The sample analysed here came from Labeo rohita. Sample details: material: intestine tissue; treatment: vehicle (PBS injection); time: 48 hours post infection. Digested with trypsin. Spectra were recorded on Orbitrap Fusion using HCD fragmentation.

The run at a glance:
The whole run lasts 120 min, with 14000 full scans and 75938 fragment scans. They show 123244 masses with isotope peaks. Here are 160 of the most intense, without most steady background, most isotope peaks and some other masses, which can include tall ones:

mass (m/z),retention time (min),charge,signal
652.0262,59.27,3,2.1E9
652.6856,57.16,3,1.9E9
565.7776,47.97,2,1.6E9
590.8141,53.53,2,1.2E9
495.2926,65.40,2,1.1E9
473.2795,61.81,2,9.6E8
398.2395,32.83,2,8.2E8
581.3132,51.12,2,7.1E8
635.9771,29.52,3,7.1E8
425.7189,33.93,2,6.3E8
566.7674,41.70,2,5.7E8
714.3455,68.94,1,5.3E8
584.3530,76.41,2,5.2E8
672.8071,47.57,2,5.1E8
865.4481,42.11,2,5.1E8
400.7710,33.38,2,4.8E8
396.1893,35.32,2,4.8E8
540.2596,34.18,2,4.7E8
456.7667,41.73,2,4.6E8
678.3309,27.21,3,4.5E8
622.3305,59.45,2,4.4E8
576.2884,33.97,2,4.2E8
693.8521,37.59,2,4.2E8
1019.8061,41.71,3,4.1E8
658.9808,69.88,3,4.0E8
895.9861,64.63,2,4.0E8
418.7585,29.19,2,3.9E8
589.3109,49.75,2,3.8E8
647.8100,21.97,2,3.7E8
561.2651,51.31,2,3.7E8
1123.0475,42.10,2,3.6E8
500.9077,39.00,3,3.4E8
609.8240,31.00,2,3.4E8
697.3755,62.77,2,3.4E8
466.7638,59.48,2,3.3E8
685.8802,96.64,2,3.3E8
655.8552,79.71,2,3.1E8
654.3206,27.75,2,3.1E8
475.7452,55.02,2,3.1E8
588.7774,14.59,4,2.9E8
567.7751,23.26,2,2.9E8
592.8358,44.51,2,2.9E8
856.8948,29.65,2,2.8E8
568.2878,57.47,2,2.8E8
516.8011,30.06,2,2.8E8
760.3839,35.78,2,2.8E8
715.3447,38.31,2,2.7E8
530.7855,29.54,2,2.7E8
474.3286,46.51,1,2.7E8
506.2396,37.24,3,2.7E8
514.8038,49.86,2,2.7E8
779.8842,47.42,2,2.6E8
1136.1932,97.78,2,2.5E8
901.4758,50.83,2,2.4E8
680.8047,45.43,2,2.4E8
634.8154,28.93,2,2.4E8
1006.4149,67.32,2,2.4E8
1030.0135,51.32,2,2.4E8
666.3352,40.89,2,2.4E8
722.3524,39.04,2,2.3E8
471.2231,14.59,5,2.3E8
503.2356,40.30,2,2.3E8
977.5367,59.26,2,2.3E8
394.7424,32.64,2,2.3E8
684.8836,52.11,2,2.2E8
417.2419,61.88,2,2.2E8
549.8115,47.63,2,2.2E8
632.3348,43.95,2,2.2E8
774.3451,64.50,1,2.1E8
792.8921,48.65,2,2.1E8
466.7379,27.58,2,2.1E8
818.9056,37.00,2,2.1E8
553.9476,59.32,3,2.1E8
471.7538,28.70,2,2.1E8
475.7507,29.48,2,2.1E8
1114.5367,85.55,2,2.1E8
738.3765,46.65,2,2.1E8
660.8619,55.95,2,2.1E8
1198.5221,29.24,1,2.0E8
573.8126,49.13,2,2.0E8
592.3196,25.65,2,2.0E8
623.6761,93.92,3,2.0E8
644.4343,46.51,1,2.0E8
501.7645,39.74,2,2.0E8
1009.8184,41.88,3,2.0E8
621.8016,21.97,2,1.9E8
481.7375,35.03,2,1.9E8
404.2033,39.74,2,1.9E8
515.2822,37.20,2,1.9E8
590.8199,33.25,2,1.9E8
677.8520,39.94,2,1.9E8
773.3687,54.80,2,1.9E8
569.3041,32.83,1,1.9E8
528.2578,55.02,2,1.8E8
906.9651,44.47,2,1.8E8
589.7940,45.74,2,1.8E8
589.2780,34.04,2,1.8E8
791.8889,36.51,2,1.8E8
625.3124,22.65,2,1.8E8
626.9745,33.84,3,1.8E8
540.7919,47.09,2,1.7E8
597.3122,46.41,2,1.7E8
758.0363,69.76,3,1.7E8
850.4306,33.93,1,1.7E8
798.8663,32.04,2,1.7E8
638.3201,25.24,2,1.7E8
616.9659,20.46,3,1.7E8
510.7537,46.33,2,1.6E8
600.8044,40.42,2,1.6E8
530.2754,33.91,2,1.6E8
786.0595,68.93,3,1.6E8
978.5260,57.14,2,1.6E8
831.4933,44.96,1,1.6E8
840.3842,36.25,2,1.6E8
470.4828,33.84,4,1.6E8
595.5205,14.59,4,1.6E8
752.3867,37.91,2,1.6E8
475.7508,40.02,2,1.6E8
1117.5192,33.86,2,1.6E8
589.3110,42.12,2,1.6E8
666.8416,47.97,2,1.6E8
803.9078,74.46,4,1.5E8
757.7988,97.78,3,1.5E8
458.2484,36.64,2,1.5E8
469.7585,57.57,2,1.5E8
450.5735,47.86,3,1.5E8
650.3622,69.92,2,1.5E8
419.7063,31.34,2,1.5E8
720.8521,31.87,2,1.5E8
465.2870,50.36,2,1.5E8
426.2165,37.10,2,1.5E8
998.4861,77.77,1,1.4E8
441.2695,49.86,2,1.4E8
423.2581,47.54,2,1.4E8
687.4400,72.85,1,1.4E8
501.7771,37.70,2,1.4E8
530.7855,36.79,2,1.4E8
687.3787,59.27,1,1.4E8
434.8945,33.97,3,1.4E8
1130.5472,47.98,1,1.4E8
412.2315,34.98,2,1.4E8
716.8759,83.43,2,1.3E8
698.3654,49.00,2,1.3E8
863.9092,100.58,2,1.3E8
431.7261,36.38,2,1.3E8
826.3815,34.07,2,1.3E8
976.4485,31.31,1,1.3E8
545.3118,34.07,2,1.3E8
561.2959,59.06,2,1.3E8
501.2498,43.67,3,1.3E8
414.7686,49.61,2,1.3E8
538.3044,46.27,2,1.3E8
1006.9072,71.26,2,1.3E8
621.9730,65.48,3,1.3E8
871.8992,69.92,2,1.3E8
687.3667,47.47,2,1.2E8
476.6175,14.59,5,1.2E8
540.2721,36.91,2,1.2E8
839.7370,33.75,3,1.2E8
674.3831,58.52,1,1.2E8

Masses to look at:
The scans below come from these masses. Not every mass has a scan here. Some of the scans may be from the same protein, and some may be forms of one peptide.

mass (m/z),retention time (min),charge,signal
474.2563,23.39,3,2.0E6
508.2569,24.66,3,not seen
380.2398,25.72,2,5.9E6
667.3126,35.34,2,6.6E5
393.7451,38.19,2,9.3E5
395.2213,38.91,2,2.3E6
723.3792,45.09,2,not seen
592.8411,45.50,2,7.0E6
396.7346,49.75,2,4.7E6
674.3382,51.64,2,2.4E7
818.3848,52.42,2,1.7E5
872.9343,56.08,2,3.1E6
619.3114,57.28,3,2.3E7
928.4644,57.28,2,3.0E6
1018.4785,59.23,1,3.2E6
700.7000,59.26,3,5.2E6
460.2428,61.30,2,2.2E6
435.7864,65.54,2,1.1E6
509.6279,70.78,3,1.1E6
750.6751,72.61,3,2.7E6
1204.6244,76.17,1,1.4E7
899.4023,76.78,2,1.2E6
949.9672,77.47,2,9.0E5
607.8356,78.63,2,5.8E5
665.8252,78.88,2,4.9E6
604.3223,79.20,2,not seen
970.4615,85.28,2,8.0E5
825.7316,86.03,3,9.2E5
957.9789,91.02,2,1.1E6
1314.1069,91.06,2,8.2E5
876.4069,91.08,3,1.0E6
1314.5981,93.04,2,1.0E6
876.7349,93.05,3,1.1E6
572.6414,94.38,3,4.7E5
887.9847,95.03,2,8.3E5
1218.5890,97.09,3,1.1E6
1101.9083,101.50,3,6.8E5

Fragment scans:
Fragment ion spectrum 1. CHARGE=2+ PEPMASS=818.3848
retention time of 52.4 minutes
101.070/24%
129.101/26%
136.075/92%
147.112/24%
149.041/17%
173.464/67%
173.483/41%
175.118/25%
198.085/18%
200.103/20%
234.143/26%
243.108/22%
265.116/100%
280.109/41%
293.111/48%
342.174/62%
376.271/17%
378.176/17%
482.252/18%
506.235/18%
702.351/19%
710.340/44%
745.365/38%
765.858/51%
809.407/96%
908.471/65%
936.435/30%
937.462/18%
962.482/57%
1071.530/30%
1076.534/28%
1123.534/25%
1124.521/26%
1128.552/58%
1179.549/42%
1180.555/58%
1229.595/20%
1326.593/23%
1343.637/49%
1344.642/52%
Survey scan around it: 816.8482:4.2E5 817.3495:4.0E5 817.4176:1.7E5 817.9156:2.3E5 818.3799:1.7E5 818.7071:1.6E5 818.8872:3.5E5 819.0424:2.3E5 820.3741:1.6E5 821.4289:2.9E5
Peak identities: 147.11 y1, 234.14 y2, 482.25 y4, 710.34 y6, 809.41 y7, 908.47 y8, 1071.53 y9, 1128.55 y10, 1229.60 y11, 1343.64 y13, 293.11 b2, 129.10 y1-H2O, 1326.59 y13-NH3, 265.12 a2, 136.08 Imm-Y, 1344.64 y13 iso1
Ranked matches: {"YEGGTGYVVNNTFSK": "99%"}
Looks chimeric with: VNQIGSVTESLQAC(+57.02)K/2 at m/z 817.41, with 342.17 b3, 378.18 y3, 506.24 y4, 936.44 y8, 1179.55 y11

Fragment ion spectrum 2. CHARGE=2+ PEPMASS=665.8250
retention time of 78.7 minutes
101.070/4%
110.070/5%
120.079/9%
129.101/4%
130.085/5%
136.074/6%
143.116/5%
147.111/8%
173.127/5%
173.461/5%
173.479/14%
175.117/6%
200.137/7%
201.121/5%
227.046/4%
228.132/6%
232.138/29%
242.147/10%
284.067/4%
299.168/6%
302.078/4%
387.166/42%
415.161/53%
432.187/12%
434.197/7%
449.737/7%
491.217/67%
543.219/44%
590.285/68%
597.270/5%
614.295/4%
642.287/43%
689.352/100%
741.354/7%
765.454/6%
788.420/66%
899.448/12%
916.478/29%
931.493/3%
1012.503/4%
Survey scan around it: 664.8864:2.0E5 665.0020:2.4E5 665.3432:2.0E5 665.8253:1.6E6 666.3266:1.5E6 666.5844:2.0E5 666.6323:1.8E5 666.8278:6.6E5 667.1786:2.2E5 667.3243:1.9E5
Peak identities: 175.12 y1, 232.14 y2, 434.20 y4, 491.22 y5, 590.29 y6, 689.35 y7, 788.42 y8, 916.48 y9, 302.08 b3, 415.16 b4, 543.22 b5, 642.29 b6, 741.35 b7, 899.45 y9-NH3, 449.74 y9-H2O^2+, 227.05 b2-H2O, 284.07 b3-H2O, 387.17 a4, 614.30 a6, 200.14 int QV-CO, 228.13 int QV, 242.15 int LQ, 299.17 int GLQ, 101.07 Imm-Q
Ranked matches: {"C(+39.99)TGLQVVVGSDGR": "75%"}

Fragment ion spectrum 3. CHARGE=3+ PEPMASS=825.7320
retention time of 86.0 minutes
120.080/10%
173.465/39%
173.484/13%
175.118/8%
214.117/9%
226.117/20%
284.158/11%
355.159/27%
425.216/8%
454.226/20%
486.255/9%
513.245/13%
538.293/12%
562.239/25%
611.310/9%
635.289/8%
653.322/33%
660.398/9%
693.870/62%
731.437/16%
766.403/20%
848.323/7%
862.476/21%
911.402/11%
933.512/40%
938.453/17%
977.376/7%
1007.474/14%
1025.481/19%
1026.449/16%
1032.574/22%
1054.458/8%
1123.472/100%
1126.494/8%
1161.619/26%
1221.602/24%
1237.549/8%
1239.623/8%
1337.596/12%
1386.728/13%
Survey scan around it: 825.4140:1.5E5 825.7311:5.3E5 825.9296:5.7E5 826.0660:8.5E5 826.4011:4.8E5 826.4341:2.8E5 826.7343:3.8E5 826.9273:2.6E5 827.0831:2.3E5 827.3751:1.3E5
Peak identities: 635.29 y5, 911.40 y7, 1123.47 y9, 562.24 y9^2+, 1337.60 y11, 425.22 b4, 538.29 b5, 653.32 b6, 766.40 b7, 938.45 b9, 1025.48 b10, 513.25 b10^2+, 1239.62 b12, 1007.47 b10-H2O, 1221.60 b12-H2O, 611.31 b12-H2O^2+, 120.08 Imm-F
Ranked matches: {"HSTVLDIGDSLTIPDEFTEEEK": "99%"}
Looks chimeric with: YTPQEVAMATVTALR/2 at m/z 825.93, with 175.12 y1, 660.40 y6, 731.44 y7, 862.48 y8, 933.51 y9, 1032.57 y10, 1161.62 y11, 1386.73 y13

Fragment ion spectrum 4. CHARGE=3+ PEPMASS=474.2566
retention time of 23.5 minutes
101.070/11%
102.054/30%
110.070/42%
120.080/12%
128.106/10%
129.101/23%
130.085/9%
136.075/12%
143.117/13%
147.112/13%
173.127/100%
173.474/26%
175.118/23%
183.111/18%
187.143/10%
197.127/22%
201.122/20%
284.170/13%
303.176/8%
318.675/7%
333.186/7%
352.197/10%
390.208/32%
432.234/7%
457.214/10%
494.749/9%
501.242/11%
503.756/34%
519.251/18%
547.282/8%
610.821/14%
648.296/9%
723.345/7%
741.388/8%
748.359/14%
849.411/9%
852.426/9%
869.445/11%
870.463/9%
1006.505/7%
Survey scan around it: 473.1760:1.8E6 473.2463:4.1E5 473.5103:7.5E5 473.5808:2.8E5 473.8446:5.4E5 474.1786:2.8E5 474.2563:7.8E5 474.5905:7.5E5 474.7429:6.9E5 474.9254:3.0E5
Peak identities: 147.11 y1, 284.17 y2, 741.39 y6, 869.45 y7, 1006.51 y8, 503.76 y8^2+, 610.82 y10^2+, 201.12 b2, 129.10 y1-H2O, 130.09 y1-NH3, 852.43 y7-NH3, 494.75 y8-H2O^2+, 183.11 b2-H2O, 173.13 a2, 352.20 int TLH, 101.07 Imm-Q, 102.05 Imm-E, 110.07 Imm-H
Ranked matches: {"TVTLHQETNLHK": "99%"}

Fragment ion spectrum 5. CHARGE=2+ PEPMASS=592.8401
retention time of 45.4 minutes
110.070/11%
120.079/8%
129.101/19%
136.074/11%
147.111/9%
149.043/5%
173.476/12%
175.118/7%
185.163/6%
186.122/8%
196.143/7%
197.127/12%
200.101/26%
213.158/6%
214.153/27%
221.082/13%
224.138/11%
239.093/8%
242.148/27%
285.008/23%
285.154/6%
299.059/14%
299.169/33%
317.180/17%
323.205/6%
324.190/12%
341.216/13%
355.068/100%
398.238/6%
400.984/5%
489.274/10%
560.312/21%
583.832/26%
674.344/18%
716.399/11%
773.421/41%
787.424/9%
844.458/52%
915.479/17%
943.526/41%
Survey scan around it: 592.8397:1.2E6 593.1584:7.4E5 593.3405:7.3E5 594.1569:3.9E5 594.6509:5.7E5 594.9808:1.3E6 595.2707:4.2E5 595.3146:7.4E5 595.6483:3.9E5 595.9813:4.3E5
Peak identities: 175.12 y1, 489.27 y5, 560.31 y6, 716.40 y8, 773.42 y9, 844.46 y10, 943.53 y11, 242.15 b2, 341.22 b3, 224.14 b2-H2O, 323.21 b3-H2O, 324.19 b3-NH3, 214.15 a2, 583.83 precursor-H2O^2+, 185.16 int LV-CO, 200.10 int AGA, 213.16 int LV, 285.15 int VAGG, 299.17 int VAGA
Ranked matches: {"QLVAGGVAGAVSR": "99%"}

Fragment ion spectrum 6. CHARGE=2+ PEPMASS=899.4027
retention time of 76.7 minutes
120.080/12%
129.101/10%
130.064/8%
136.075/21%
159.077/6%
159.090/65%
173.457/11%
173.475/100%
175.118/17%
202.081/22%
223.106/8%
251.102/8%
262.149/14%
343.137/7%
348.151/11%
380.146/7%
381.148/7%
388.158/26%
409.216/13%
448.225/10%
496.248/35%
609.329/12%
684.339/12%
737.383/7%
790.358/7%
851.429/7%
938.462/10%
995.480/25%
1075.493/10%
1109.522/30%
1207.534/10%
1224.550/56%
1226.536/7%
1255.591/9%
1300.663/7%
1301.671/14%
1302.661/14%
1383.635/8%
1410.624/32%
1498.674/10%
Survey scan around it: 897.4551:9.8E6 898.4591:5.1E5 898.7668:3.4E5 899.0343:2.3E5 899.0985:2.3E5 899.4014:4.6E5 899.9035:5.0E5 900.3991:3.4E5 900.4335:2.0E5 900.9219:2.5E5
Peak identities: 175.12 y1, 262.15 y2, 409.22 y3, 496.25 y4, 609.33 y5, 737.38 y6, 851.43 y7, 938.46 y8, 995.48 y9, 1109.52 y10, 1224.55 y11, 1410.62 y12, 202.08 b2, 388.16 b3, 120.08 Imm-F, 159.09 Imm-W
Ranked matches: {"SNWWDNGSNQISFSR": "99%"}

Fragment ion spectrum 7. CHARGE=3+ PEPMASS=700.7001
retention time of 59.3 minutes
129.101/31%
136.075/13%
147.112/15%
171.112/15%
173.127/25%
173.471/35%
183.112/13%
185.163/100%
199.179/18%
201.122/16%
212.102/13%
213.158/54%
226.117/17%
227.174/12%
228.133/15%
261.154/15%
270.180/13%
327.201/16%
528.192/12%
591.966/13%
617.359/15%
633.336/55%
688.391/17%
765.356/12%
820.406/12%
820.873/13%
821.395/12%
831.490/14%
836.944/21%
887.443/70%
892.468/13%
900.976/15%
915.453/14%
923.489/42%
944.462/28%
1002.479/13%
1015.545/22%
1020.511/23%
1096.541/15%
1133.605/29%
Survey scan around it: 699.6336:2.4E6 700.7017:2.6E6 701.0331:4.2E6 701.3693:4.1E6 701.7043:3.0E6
Peak identities: 147.11 y1, 261.15 y2, 617.36 y5, 831.49 y7, 1133.61 y10, 887.44 y16^2+, 591.97 y16^3+, 944.46 y17^2+, 213.16 b2, 327.20 b3, 129.10 y1-H2O, 185.16 a2, 528.19 int PAEDD
Ranked matches: {"VINPAEDDLSSQTIDKLNK": "90%"}

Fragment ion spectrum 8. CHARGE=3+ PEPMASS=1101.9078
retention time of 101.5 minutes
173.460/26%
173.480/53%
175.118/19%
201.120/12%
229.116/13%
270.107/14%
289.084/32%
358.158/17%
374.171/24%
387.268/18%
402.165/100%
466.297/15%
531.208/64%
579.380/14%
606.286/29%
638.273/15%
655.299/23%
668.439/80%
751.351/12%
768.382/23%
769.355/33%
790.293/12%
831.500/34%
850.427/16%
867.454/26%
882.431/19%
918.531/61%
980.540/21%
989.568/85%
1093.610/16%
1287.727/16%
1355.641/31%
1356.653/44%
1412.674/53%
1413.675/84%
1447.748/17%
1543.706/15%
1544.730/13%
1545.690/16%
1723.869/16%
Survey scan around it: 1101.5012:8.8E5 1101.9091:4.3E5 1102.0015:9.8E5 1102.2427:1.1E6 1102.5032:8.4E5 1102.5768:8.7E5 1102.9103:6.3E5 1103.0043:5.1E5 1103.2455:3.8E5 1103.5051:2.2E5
Peak identities: 175.12 y1, 387.27 y3, 668.44 y6, 831.50 y7, 918.53 y8, 989.57 y9, 1287.73 y12, 1447.75 y13, 655.30 b7, 768.38 b8, 867.45 b9, 980.54 b10, 1093.61 b11, 270.11 b3-H2O, 638.27 b7-NH3, 751.35 b8-NH3, 850.43 b9-NH3, 201.12 int IS, 466.30 int PGVLV, 579.38 int PGVLVL
Ranked matches: {"DTANPGVLVLLGC(+57.02)GTISSTC(+57.02)GQLASYPLALVR": "90%"}

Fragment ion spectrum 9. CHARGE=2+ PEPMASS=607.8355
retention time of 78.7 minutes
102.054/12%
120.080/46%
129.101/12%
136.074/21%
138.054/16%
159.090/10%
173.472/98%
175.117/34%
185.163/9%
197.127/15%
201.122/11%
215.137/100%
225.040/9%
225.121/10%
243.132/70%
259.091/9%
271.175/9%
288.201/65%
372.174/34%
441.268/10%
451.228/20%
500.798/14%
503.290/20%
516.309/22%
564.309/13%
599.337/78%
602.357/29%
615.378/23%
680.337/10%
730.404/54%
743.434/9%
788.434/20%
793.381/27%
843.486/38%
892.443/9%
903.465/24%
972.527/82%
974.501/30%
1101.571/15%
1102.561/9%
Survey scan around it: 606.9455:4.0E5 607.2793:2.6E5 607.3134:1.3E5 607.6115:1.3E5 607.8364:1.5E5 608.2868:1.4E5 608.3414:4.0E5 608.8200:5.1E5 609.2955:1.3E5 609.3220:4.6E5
Peak identities: 175.12 y1, 288.20 y2, 516.31 y4, 615.38 y5, 730.40 y6, 843.49 y7, 972.53 y8, 1101.57 y9, 243.13 b2, 372.17 b3, 271.18 y2-NH3, 225.12 b2-H2O, 215.14 a2, 259.09 int EE, 441.27 int IDVL, 102.05 Imm-E
Ranked matches: {"LEEIDVLDIR": "99%"}
Looks chimeric with: ELADWVTNLR/2 at m/z 608.82, with 503.29 y4, 602.36 y5, 788.43 y6, 903.47 y7, 974.50 y8

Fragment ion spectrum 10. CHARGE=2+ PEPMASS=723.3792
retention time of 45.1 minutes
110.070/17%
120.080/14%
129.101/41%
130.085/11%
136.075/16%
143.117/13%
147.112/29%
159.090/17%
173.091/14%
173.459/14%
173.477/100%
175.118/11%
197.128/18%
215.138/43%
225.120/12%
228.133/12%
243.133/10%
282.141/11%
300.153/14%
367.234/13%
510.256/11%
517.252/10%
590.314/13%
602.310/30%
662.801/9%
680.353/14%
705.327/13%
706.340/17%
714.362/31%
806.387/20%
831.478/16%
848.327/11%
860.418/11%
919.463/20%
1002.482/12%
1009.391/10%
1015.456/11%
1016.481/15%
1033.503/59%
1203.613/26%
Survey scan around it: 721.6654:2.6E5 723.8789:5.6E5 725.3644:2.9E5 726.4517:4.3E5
Peak identities: 147.11 y1, 590.31 y5, 705.33 y6, 806.39 y7, 919.46 y8, 1033.50 y9, 517.25 y9^2+, 1203.61 y11, 602.31 y11^2+, 243.13 b2, 300.15 b3, 129.10 y1-H2O, 130.09 y1-NH3, 1016.48 y9-NH3, 225.12 b2-H2O, 282.14 b3-H2O, 510.26 b5-NH3, 215.14 a2, 714.36 precursor-H2O^2+, 228.13 int IN
Ranked matches: {"EIGINLTDKDAEK": "99%"}

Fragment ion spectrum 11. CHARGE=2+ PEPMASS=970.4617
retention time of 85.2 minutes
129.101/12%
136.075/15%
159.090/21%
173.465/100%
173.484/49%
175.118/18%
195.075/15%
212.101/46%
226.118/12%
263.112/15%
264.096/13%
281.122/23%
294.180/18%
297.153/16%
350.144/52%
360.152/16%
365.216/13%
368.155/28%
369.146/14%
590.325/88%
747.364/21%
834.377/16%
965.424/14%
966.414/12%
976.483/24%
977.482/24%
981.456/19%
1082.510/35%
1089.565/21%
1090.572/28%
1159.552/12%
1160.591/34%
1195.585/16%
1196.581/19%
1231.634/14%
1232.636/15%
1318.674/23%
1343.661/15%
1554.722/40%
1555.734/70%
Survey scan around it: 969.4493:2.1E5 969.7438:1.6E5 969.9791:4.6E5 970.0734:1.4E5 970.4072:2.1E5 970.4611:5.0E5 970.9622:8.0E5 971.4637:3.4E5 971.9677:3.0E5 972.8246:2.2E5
Peak identities: 294.18 y2, 365.22 y3, 590.33 y5, 834.38 y7, 981.46 y8, 1082.51 y9, 1195.59 y10, 1554.72 y13, 212.10 b2, 129.10 y1-H2O, 195.08 b2-NH3, 281.12 b3-H2O, 368.16 b4-H2O, 369.15 b4-NH3, 297.15 int PQA, 360.15 int PDF, 1196.58 y10 iso1, 1555.73 y13 iso1
Ranked matches: {"NPSSPDFLTFEDPQAFK": "99%"}

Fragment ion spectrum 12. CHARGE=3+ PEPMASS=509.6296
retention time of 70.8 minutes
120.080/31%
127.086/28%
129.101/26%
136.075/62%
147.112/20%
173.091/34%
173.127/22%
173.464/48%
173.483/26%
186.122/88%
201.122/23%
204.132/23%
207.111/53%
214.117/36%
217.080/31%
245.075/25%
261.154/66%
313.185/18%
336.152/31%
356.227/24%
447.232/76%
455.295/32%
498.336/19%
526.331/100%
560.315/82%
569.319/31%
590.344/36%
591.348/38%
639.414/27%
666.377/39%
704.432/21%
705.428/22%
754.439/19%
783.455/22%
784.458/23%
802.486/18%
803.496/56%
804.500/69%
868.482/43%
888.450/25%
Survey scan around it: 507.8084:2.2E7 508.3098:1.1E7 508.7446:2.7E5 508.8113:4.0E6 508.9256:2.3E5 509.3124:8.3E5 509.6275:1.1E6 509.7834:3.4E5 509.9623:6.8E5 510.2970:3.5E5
Peak identities: 147.11 y1, 204.13 y2, 261.15 y3, 447.23 y4, 560.32 y5, 888.45 y8, 186.12 b2, 356.23 b4, 455.30 b5, 526.33 b6, 639.41 b7, 754.44 b8, 868.48 b9, 129.10 y1-H2O, 498.34 a6, 214.12 int NV
Ranked matches: {"KGGIVAIDNVLWGGK": "99%"}

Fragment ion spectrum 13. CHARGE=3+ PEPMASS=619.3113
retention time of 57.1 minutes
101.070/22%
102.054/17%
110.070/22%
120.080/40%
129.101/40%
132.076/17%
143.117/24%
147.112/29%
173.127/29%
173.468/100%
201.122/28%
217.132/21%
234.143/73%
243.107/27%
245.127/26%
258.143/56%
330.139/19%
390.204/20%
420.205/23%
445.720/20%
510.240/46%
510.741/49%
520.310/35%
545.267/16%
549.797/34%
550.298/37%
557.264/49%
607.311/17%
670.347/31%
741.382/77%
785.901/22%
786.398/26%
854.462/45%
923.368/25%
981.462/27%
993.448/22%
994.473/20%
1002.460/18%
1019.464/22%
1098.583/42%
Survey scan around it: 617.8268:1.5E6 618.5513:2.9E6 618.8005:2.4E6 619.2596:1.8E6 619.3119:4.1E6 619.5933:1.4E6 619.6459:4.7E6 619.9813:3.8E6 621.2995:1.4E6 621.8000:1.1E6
Peak identities: 147.11 y1, 234.14 y2, 420.21 y4, 557.26 y5, 670.35 y6, 741.38 y7, 854.46 y8, 1098.58 y10, 549.80 y10^2+, 607.31 y11^2+, 201.12 b2, 129.10 y1-H2O, 173.13 a2, 217.13 int PF-CO, 243.11 int NQ, 245.13 int PF, 330.14 int SNQ, 101.07 Imm-Q, 102.05 Imm-E, 110.07 Imm-H, 120.08 Imm-F, 550.30 y10^2+ iso1
Ranked matches: {"ISNQAEDPFIAIHADSK": "99%"}

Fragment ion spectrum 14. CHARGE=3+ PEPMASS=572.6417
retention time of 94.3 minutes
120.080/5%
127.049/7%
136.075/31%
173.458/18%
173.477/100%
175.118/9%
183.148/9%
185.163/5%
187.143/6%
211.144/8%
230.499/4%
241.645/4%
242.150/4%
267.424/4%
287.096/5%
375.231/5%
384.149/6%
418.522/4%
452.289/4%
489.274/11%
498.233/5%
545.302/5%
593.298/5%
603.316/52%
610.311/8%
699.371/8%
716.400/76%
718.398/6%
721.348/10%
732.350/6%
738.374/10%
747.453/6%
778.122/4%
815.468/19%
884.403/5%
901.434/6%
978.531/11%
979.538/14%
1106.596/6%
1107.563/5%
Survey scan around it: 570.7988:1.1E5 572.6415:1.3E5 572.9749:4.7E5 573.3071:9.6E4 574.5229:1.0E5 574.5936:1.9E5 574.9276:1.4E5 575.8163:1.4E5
Peak identities: 175.12 y1, 375.23 y3, 489.27 y4, 603.32 y5, 716.40 y6, 815.47 y7, 978.53 y8, 1106.60 y9, 287.10 b3, 384.15 b4, 610.31 b6, 738.37 b7, 901.43 b8, 699.37 y6-NH3, 721.35 b7-NH3, 884.40 b8-NH3, 183.15 int PL-CO, 211.14 int PL, 242.15 int LQ, 136.08 Imm-Y
Ranked matches: {"GDNPLLQYVINNSLR": "99%"}

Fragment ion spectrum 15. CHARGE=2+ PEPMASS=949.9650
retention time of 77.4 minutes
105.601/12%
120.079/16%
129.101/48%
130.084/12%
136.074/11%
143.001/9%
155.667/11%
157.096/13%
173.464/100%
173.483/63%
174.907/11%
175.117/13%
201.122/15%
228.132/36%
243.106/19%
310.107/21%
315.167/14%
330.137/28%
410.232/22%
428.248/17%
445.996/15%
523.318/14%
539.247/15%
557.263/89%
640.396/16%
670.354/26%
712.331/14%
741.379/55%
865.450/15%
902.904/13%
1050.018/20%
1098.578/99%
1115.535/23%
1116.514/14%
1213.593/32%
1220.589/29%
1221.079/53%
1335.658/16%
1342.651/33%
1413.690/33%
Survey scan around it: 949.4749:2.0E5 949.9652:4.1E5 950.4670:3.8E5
Peak identities: none
Ranked matches: no reliable match

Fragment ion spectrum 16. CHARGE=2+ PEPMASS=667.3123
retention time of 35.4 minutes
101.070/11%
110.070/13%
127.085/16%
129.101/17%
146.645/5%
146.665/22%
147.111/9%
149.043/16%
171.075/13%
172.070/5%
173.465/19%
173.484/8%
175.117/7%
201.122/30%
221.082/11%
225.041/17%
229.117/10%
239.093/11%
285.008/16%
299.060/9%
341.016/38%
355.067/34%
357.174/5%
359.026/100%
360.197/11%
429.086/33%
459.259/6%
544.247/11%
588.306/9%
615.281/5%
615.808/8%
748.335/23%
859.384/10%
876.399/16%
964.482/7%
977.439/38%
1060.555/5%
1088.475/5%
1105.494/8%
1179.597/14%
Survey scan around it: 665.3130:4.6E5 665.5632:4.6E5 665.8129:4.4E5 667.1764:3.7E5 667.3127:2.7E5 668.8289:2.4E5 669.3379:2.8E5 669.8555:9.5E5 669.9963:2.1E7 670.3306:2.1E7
Peak identities: 175.12 y1, 360.20 y3, 459.26 y4, 588.31 y5, 748.34 y6, 876.40 y7, 977.44 y8, 1105.49 y9, 229.12 b2, 357.17 b3, 1088.48 b9, 544.25 y9-H2O^2+, 201.12 a2, 101.07 Imm-Q
Ranked matches: {"DLQTQC(+57.02)EVNAR": "99%"}

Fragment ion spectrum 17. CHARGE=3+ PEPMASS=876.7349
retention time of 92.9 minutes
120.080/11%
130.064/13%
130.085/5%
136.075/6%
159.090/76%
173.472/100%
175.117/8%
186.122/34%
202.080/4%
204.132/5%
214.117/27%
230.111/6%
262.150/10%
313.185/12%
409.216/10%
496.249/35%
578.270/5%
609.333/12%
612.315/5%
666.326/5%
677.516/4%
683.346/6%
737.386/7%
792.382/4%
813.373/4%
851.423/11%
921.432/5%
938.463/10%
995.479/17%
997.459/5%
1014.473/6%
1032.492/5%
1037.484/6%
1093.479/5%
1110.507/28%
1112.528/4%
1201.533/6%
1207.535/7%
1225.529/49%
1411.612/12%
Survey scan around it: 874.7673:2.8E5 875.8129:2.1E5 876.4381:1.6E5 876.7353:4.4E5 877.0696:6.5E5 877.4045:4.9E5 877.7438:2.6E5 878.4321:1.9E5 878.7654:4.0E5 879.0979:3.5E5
Against scan 6, the neutral mass is about 830.39 Da heavier. The peaks in common include that scan's y2, y3, y4, y5, y6, y7, y8 and y9.
Peak identities: 175.12 y1, 262.15 y2, 409.22 y3, 496.25 y4, 609.33 y5, 737.39 y6, 851.42 y7, 938.46 y8, 995.48 y9, 1110.51 y10, 1225.53 y11, 1411.61 y12, 214.12 b2, 313.19 b3, 683.35 b7, 921.43 y8-NH3, 1093.48 y10-NH3, 1207.54 y11-H2O, 666.33 b7-NH3, 813.37 b8-NH3, 186.12 a2, 202.08 int SN, 120.08 Imm-F, 159.09 Imm-W
Ranked matches: {"NVVNGQAFSNWWDN(+0.98)GSNQISFSR": "99%"}

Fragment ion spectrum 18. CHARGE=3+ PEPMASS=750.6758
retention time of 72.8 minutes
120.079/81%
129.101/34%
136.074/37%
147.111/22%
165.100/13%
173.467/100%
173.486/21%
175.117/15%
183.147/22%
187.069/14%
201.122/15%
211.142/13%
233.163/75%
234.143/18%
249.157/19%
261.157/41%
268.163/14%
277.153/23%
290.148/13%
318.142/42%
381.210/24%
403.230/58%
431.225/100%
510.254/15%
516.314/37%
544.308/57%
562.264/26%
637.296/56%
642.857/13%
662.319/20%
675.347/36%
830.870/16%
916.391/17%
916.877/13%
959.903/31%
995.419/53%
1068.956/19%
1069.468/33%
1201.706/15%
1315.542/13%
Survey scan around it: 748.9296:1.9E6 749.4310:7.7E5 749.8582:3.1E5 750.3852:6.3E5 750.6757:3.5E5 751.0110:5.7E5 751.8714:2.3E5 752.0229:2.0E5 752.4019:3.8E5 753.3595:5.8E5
Peak identities: 147.11 y1, 234.14 y2, 381.21 y3, 510.25 y4, 1315.54 y11, 916.39 y16^2+, 959.90 y17^2+, 995.42 y18^2+, 1068.96 y19^2+, 261.16 b2, 129.10 y1-H2O, 233.16 a2, 120.08 Imm-F
Ranked matches: {"IFASGDTDKDEGLDFEEFSK": "90%"}

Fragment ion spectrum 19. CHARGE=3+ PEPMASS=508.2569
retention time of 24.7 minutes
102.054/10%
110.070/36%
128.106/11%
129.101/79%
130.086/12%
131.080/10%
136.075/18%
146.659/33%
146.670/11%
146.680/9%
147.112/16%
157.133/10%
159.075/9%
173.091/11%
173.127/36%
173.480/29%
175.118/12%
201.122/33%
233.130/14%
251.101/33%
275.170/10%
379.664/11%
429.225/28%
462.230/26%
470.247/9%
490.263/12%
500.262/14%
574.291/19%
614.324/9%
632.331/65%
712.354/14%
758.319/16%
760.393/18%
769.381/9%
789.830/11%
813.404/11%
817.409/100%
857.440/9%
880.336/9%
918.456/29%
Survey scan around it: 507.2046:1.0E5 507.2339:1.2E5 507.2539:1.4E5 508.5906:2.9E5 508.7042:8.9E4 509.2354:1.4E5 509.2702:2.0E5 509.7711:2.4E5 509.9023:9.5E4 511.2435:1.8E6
Peak identities: none
Ranked matches: unknown

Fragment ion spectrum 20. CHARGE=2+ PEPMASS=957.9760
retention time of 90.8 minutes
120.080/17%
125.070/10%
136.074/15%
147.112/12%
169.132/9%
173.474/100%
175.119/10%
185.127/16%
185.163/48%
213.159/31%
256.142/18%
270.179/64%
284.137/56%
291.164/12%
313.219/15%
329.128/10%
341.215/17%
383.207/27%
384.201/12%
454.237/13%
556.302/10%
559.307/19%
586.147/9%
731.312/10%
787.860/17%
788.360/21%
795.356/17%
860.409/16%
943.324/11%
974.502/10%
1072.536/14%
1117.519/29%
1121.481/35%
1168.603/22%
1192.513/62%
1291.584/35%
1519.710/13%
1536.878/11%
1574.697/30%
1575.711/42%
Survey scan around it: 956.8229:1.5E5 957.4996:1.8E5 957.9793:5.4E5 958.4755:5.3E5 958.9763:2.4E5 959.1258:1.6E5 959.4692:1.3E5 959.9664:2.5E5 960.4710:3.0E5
Peak identities: 147.11 y1, 291.16 y3, 795.36 y7, 1121.48 y9, 1192.51 y10, 1291.58 y11, 787.86 y13^2+, 213.16 b2, 270.18 b3, 341.22 b4, 185.16 a2, 313.22 a4, 256.14 int PW-CO, 284.14 int PW, 383.21 int PWV, 454.24 int APWV, 120.08 Imm-F, 136.07 Imm-Y, 788.36 y13^2+ iso1
Ranked matches: {"VIGAPWVAYYENNFSGK": "99%"}

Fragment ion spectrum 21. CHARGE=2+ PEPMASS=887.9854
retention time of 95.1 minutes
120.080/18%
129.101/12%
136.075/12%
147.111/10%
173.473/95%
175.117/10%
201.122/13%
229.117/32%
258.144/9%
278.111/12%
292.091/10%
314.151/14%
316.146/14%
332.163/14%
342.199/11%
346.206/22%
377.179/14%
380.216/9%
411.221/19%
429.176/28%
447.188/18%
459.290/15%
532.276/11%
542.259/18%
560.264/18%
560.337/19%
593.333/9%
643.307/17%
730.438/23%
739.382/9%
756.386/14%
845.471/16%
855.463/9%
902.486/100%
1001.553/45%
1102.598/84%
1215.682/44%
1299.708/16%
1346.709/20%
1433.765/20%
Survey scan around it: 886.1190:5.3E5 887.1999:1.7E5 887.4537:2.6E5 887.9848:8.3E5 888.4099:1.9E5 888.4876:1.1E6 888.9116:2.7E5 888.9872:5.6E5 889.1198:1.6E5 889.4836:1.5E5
Peak identities: 147.11 y1, 346.21 y3, 459.29 y4, 560.34 y5, 730.44 y7, 845.47 y8, 902.49 y9, 1001.55 y10, 1102.60 y11, 1215.68 y12, 1346.71 y13, 1433.77 y14, 229.12 b2, 342.20 b3, 560.26 b5, 129.10 y1-H2O, 258.14 y2-NH3, 411.22 b4-H2O, 542.26 b5-H2O, 756.39 b7-H2O, 855.46 b8-H2O, 201.12 a2, 532.28 a5, 314.15 int LSM-H2O, 316.15 int DLS, 332.16 int LSM, 447.19 int DLSM
Ranked matches: {"IDLSMLTVGDGLTLAQK": "99%"}

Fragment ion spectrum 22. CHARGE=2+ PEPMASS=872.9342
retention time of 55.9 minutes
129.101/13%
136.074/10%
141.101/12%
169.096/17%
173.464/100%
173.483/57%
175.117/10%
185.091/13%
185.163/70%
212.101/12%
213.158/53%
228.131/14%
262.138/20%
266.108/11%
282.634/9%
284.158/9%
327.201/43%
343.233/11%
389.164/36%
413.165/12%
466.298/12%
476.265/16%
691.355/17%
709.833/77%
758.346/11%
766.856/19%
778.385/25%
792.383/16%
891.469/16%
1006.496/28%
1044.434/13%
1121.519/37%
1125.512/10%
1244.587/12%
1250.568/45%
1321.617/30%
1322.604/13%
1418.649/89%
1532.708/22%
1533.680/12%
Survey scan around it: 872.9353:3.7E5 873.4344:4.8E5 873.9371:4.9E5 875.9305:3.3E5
Compared with scan 7, the neutral mass is about 355.22 Da lighter. Recurring here: scan 7's b2 and b3. Shifted by that mass, divided by the ion's charge: scan 7's y5 to 262.14 (y2 here), y7 to 476.27 (y4 here), y10 to 778.39 (y7 here), y16^2+ to 709.83 (y13^2+ here), y17^2+ to 766.86 (y14^2+ here).
Peak identities: 262.14 y2, 476.27 y4, 691.36 y6, 778.39 y7, 891.47 y8, 1006.50 y9, 1121.52 y10, 1250.57 y11, 1321.62 y12, 1418.65 y13, 709.83 y13^2+, 1532.71 y14, 766.86 y14^2+, 213.16 b2, 327.20 b3, 129.10 y1-H2O, 758.35 y14-NH3^2+, 185.16 a2, 141.10 int PA-CO, 169.10 int PA, 212.10 int NP, 228.13 int IN, 413.17 int PAED
Ranked matches: {"VINPAEDDLSSQTIDK": "99%"}

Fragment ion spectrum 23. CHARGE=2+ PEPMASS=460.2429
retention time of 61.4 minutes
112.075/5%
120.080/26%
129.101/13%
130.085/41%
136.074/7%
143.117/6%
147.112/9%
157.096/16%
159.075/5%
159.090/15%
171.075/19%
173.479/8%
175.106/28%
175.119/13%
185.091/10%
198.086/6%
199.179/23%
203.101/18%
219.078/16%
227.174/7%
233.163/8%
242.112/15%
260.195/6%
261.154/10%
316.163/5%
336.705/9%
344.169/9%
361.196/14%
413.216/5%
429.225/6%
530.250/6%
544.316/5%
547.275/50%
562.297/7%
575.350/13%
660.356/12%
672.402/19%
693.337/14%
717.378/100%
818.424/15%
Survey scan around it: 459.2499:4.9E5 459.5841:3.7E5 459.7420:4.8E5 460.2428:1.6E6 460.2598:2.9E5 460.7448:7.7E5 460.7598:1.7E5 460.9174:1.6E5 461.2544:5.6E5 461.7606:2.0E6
Peak identities: 175.12 y1, 361.20 y2, 547.28 y3, 660.36 y4, 717.38 y5, 818.42 y6, 203.10 b2, 344.17 y2-NH3, 530.25 y3-NH3, 185.09 b2-H2O, 242.11 b3-H2O, 175.11 a2, 159.08 int TG, 159.09 Imm-W
Ranked matches: {"TTGIWWR": "99%"}

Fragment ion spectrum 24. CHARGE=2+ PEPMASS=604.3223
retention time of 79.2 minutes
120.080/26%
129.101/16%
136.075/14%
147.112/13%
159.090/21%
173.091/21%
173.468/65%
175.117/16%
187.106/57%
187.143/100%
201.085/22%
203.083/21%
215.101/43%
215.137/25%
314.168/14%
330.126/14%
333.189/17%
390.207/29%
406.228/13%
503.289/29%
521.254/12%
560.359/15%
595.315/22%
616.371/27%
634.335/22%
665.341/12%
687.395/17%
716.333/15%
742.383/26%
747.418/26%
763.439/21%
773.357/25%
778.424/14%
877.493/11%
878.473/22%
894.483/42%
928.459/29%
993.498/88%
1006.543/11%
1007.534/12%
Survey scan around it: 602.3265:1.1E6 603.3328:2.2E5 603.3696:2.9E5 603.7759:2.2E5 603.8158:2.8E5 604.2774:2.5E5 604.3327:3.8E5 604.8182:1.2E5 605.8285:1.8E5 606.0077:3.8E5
Peak identities: 175.12 y1, 333.19 y3, 390.21 y4, 503.29 y5, 616.37 y6, 763.44 y7, 878.47 y8, 993.50 y9, 215.14 b2, 187.14 a2, 595.32 precursor-H2O^2+, 120.08 Imm-F
Ranked matches: {"TLDDFLLGSAR": "99%"}
Looks chimeric with: DVVFLIDGTTK/2 at m/z 604.33, with 147.11 y1, 215.10 b2, 314.17 b3, 406.23 y4, 521.25 y5, 634.34 y6, 747.42 y7, 894.48 y8

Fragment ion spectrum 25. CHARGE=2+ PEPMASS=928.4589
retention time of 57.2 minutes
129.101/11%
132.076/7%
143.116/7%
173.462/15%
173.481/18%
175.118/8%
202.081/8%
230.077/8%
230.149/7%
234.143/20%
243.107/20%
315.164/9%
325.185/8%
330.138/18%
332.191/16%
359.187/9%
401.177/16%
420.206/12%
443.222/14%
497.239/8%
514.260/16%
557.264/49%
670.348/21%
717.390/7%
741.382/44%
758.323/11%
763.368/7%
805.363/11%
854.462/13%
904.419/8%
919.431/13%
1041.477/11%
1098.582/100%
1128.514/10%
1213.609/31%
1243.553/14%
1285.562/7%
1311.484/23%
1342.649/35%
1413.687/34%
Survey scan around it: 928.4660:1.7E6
The same neutral mass as scan 13, in a different charge state and at about the same time. Shared peaks include that scan's y2, y4, y5, y6, y7, y8 and y10.
Peak identities: 234.14 y2, 420.21 y4, 557.26 y5, 670.35 y6, 741.38 y7, 854.46 y8, 1098.58 y10, 1213.61 y11, 1342.65 y12, 1413.69 y13, 315.16 b3, 443.22 b4, 514.26 b5, 758.32 b7, 129.10 y1-H2O, 202.08 int SN, 243.11 int NQ, 330.14 int SNQ, 332.19 int FIA, 401.18 int SNQA
Ranked matches: {"ISNQAEDPFIAIHADSK": "99%"}

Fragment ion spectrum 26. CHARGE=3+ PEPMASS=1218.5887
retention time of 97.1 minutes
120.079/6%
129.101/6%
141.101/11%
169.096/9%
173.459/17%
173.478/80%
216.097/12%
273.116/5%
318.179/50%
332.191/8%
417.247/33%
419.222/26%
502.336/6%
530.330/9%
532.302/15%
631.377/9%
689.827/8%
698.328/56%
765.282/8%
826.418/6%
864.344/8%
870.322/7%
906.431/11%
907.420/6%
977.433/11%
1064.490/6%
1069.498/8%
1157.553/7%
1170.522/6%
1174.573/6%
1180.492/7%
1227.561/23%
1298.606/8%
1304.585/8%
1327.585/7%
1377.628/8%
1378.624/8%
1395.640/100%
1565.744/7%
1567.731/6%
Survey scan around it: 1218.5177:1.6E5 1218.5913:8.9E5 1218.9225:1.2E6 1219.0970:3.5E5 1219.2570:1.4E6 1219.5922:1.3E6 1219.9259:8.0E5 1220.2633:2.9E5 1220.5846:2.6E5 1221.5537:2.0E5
Peak identities: 332.19 y3, 419.22 y4, 532.30 y5, 631.38 y6, 906.43 y8, 1069.50 y9, 1170.52 y10, 1227.56 y11, 1298.61 y12, 1395.64 y13, 698.33 y13^2+, 1565.74 y15, 318.18 b3, 417.25 b4, 530.33 b5, 129.10 y1-H2O, 1377.63 y13-H2O, 1378.62 y13-NH3, 689.83 y13-NH3^2+, 502.34 a5, 141.10 int PA-CO, 169.10 int PA, 216.10 int NT, 273.12 int NTG, 120.08 Imm-F
Ranked matches: {"GFIVINNDDWELNETLNTGLPAGTYC(+57.02)DVISGQK": "90%"}

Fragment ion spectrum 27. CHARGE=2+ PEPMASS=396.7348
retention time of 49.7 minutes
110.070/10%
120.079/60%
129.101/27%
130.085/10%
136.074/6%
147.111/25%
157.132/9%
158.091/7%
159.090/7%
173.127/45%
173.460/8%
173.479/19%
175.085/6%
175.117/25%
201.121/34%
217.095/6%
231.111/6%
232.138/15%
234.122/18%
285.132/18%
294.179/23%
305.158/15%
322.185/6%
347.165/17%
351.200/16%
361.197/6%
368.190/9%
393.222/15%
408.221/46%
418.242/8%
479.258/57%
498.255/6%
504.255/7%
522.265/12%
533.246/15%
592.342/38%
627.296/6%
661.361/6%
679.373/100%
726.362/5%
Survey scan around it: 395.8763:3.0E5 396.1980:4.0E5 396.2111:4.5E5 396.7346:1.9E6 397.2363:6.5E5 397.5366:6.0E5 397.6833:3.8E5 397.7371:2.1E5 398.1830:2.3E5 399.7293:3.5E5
Peak identities: 147.11 y1, 294.18 y2, 351.20 y3, 408.22 y4, 479.26 y5, 592.34 y6, 679.37 y7, 201.12 b2, 129.10 y1-H2O, 130.09 y1-NH3, 661.36 y7-H2O, 173.13 a2, 120.08 Imm-F
Ranked matches: {"ISLAGGFK": "99%"}

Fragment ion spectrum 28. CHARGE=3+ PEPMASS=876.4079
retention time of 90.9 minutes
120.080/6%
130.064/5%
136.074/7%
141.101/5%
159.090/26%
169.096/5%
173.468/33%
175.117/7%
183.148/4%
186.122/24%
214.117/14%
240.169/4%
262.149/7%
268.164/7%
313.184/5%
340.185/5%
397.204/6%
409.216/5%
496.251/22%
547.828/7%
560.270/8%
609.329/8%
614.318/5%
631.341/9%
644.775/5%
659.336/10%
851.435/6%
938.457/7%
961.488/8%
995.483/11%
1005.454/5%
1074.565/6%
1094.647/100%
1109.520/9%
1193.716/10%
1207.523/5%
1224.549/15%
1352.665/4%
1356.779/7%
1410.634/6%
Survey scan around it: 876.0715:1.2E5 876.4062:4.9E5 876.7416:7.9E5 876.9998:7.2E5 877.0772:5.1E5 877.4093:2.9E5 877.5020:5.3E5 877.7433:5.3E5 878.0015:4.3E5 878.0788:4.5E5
Relative to scan 17, this peptide measures about 0.98 Da lighter. The peaks in common include scan 17's y1, y2, y3, y4, y5, y7, y8 and y9. Shifted by that mass: that scan's y10 to 1109.52, y11 to 1224.55, y12 to 1410.63.
Peak identities: 175.12 y1, 262.15 y2, 409.22 y3, 496.25 y4, 609.33 y5, 851.44 y7, 938.46 y8, 995.48 y9, 1109.52 y10, 1224.55 y11, 1410.63 y12, 214.12 b2, 313.18 b3, 1207.52 y11-NH3, 186.12 a2, 120.08 Imm-F, 159.09 Imm-W
Ranked matches: {"NVVNGQAFSNWWDNGSNQISFSR": "99%"}

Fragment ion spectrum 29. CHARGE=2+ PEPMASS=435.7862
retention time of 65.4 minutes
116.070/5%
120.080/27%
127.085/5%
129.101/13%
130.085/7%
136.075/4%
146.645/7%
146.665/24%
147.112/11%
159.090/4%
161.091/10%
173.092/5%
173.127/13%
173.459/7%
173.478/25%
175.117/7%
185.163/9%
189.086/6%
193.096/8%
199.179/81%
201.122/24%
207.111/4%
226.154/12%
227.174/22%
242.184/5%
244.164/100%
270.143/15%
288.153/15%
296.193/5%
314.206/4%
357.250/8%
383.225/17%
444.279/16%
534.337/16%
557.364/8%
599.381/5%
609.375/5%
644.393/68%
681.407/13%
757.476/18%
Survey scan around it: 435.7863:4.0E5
Peak identities: 147.11 y1, 244.16 y2, 357.25 y3, 444.28 y4, 557.36 y5, 644.39 y6, 757.48 y7, 227.17 b2, 314.21 b3, 129.10 y1-H2O, 130.09 y1-NH3, 226.15 y2-H2O, 296.19 b3-H2O, 199.18 a2, 173.13 int LS-CO, 201.12 int LS, 270.14 int SIS-H2O, 288.15 int SIS
Ranked matches: {"LLSISLPK": "99%"}

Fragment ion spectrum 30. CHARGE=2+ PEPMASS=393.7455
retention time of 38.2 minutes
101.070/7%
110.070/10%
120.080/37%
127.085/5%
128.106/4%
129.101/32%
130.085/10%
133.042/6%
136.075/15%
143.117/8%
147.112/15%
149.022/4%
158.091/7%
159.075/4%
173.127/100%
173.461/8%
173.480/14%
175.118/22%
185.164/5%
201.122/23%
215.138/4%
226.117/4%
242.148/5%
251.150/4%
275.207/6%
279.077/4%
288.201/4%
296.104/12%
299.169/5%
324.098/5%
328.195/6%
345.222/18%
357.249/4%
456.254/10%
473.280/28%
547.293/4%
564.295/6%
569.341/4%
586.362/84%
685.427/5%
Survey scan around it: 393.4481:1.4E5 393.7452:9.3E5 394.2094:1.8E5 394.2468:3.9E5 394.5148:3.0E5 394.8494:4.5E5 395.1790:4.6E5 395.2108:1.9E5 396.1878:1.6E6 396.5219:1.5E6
Peak identities: 175.12 y1, 288.20 y2, 345.22 y3, 473.28 y4, 586.36 y5, 685.43 y6, 201.12 b2, 158.09 y1-NH3, 328.20 y3-NH3, 456.25 y4-NH3, 569.34 y5-NH3, 173.13 a2, 242.15 int LQ, 299.17 int LQG, 101.07 Imm-Q
Ranked matches: {"TVLQGIR": "99%"}

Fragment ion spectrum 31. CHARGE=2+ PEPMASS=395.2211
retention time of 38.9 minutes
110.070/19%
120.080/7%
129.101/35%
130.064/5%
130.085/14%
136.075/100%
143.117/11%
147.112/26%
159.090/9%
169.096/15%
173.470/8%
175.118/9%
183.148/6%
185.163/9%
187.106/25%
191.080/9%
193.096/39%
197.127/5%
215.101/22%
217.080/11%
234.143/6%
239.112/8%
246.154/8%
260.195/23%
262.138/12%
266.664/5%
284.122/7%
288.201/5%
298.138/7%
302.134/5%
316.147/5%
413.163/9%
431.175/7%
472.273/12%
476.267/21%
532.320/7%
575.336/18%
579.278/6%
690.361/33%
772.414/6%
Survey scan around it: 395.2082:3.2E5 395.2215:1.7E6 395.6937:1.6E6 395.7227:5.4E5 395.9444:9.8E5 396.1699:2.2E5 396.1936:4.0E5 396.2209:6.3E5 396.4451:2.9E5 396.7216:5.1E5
Peak identities: 147.11 y1, 260.20 y2, 476.27 y4, 575.34 y5, 690.36 y6, 215.10 b2, 129.10 y1-H2O, 130.09 y1-NH3, 187.11 a2, 284.12 int DVS-H2O, 298.14 int VSE-H2O, 302.13 int DVS, 316.15 int VSE, 431.18 int DVSE
Ranked matches: {"VDVSELK": "99%"}

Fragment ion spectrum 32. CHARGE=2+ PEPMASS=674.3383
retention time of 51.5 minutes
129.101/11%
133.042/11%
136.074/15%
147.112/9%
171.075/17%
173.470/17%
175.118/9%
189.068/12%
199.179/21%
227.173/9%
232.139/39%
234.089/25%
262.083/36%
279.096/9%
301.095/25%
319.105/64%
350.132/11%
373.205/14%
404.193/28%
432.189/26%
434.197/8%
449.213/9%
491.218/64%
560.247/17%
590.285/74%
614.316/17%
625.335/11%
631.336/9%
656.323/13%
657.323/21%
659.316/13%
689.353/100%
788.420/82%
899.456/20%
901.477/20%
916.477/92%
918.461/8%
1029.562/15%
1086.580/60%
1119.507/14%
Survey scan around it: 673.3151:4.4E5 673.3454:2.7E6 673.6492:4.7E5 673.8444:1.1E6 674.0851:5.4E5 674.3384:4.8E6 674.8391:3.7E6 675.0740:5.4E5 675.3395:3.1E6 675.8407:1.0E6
Peak identities: 175.12 y1, 232.14 y2, 434.20 y4, 491.22 y5, 590.29 y6, 689.35 y7, 788.42 y8, 916.48 y9, 1029.56 y10, 1086.58 y11, 262.08 b2, 319.11 b3, 432.19 b4, 560.25 b5, 659.32 b6, 899.46 y9-NH3, 301.10 b3-H2O, 133.04 a1, 234.09 a2, 404.19 a4
Ranked matches: {"C(+57.02)TGLQVVVGSDGR": "99%"}

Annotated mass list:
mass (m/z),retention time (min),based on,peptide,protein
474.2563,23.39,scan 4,TVTLHQETNLHK,Epidermal differentiation-specific-like protein (A0A498P241)
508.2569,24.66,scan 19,unknown,-
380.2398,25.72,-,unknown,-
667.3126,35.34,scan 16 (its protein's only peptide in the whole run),DLQTQC(+57.02)EVNAR,non-specific serine/threonine protein kinase (A0A498LLK8) (rests on one peptide)
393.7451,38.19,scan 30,TVLQGIR,Proline dehydrogenase (A0ABQ8M7N3)
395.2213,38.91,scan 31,VDVSELK,Calcium-binding mitochondrial carrier S-1 (A0A498MBM2)
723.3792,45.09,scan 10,EIGINLTDKDAEK,Calcium-binding mitochondrial carrier S-1 (A0A498MBM2)
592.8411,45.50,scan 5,QLVAGGVAGAVSR,Calcium-binding mitochondrial carrier S-1 (A0A498MBM2)
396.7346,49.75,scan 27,ISLAGGFK,Calcium-binding mitochondrial carrier S-1 (A0A498MBM2)
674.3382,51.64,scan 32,C(+57.02)TGLQVVVGSDGR,Alpha-amylase (A0ABQ8MX98)
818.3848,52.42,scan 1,YEGGTGYVVNNTFSK,Galectin-9 (A0ABQ8N1E0)
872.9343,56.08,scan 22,VINPAEDDLSSQTIDK,Catechol O-methyltransferase domain-containing protein 1 (A0ABQ8M448)
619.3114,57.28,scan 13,ISNQAEDPFIAIHADSK,Alpha-amylase (A0ABQ8MX98)
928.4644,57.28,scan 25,ISNQAEDPFIAIHADSK,Alpha-amylase (A0ABQ8MX98)
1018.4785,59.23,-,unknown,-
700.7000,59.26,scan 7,VINPAEDDLSSQTIDKLNK,Catechol O-methyltransferase domain-containing protein 1 (A0ABQ8M448)
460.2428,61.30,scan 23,TTGIWWR,Calcium-binding mitochondrial carrier S-1 (A0A498MBM2)
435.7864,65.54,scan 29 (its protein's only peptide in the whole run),LLSISLPK,Very-long-chain (3R)-3-hydroxyacyl-CoA dehydratase (A0ABQ8LS99) (rests on one peptide)
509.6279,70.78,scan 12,KGGIVAIDNVLWGGK,Catechol O-methyltransferase domain-containing protein 1 (A0ABQ8M448)
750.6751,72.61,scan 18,IFASGDTDKDEGLDFEEFSK,Calcium-binding mitochondrial carrier S-1 (A0A498MBM2)
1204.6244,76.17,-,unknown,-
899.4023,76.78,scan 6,SNWWDNGSNQISFSR,Alpha-amylase (A0ABQ8MX98)
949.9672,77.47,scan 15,unknown,-
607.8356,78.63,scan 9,LEEIDVLDIR,Galectin-9 (A0ABQ8N1E0)
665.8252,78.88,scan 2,C(+39.99)TGLQVVVGSDGR (uncertain),"Alpha-amylase (A0ABQ8MX98), if the peptide is right"
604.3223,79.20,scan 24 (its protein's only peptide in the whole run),TLDDFLLGSAR,PRA1 family protein (A0A498MFZ8) (rests on one peptide)
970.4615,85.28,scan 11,NPSSPDFLTFEDPQAFK,Proline dehydrogenase (A0ABQ8M7N3)
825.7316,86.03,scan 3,HSTVLDIGDSLTIPDEFTEEEK,Calcium-binding mitochondrial carrier S-1 (A0A498MBM2)
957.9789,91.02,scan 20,VIGAPWVAYYENNFSGK,Epidermal differentiation-specific-like protein (A0A498P241)
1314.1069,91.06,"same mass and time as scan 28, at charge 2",NVVNGQAFSNWWDNGSNQISFSR,Alpha-amylase (A0ABQ8MX98)
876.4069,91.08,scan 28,NVVNGQAFSNWWDNGSNQISFSR,Alpha-amylase (A0ABQ8MX98)
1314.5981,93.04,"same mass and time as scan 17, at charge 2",NVVNGQAFSNWWDN(+0.98)GSNQISFSR,Alpha-amylase (A0ABQ8MX98)
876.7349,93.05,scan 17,NVVNGQAFSNWWDN(+0.98)GSNQISFSR,Alpha-amylase (A0ABQ8MX98)
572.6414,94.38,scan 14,GDNPLLQYVINNSLR,Catechol O-methyltransferase domain-containing protein 1 (A0ABQ8M448)
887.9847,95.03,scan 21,IDLSMLTVGDGLTLAQK,Catechol O-methyltransferase domain-containing protein 1 (A0ABQ8M448)
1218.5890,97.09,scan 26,GFIVINNDDWELNETLNTGLPAGTYC(+57.02)DVISGQK,Alpha-amylase (A0ABQ8MX98)
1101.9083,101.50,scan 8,DTANPGVLVLLGC(+57.02)GTISSTC(+57.02)GQLASYPLALVR,Calcium-binding mitochondrial carrier S-1 (A0A498MBM2)

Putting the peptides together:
- Scans 1 and 9: 2 peptides of Galectin-9 (H4Q32_028713, A0ABQ8N1E0). These scans cover residues 244-253 and 342-356 of its 711 residues.
- Scans 3, 5, 8, 10, 18, 23, 27 and 31: 8 peptides of Calcium-binding mitochondrial carrier S-1 (ROHU_027309, A0A498MBM2). These scans cover residues 39-45, 63-82, 117-129, 168-209, 232-239 and 379-410 of its 476 residues.
- Scans 4 and 20: 2 peptides of Epidermal differentiation-specific-like protein (ROHU_001543, A0A498P241). These scans cover residues 40-56 and 101-112 of its 176 residues.
- Scans 6, 13, 17, 25, 26, 28 and 32: 5 peptides of Alpha-amylase (H4Q32_003947, A0ABQ8MX98). These scans cover residues 430-452, 456-488, 493-505 and 510-526 of its 527 residues. Scan 2 may belong here too.
- Scans 7, 12, 14, 21 and 22: 5 peptides of Catechol O-methyltransferase domain-containing protein 1 (H4Q32_009019, A0ABQ8M448). These scans cover residues 45-59, 195-228 and 236-252 of its 253 residues.
- Scans 11 and 30: 2 peptides of Proline dehydrogenase (H4Q32_017051, A0ABQ8M7N3). These scans cover residues 37-53 and 460-466 of its 496 residues.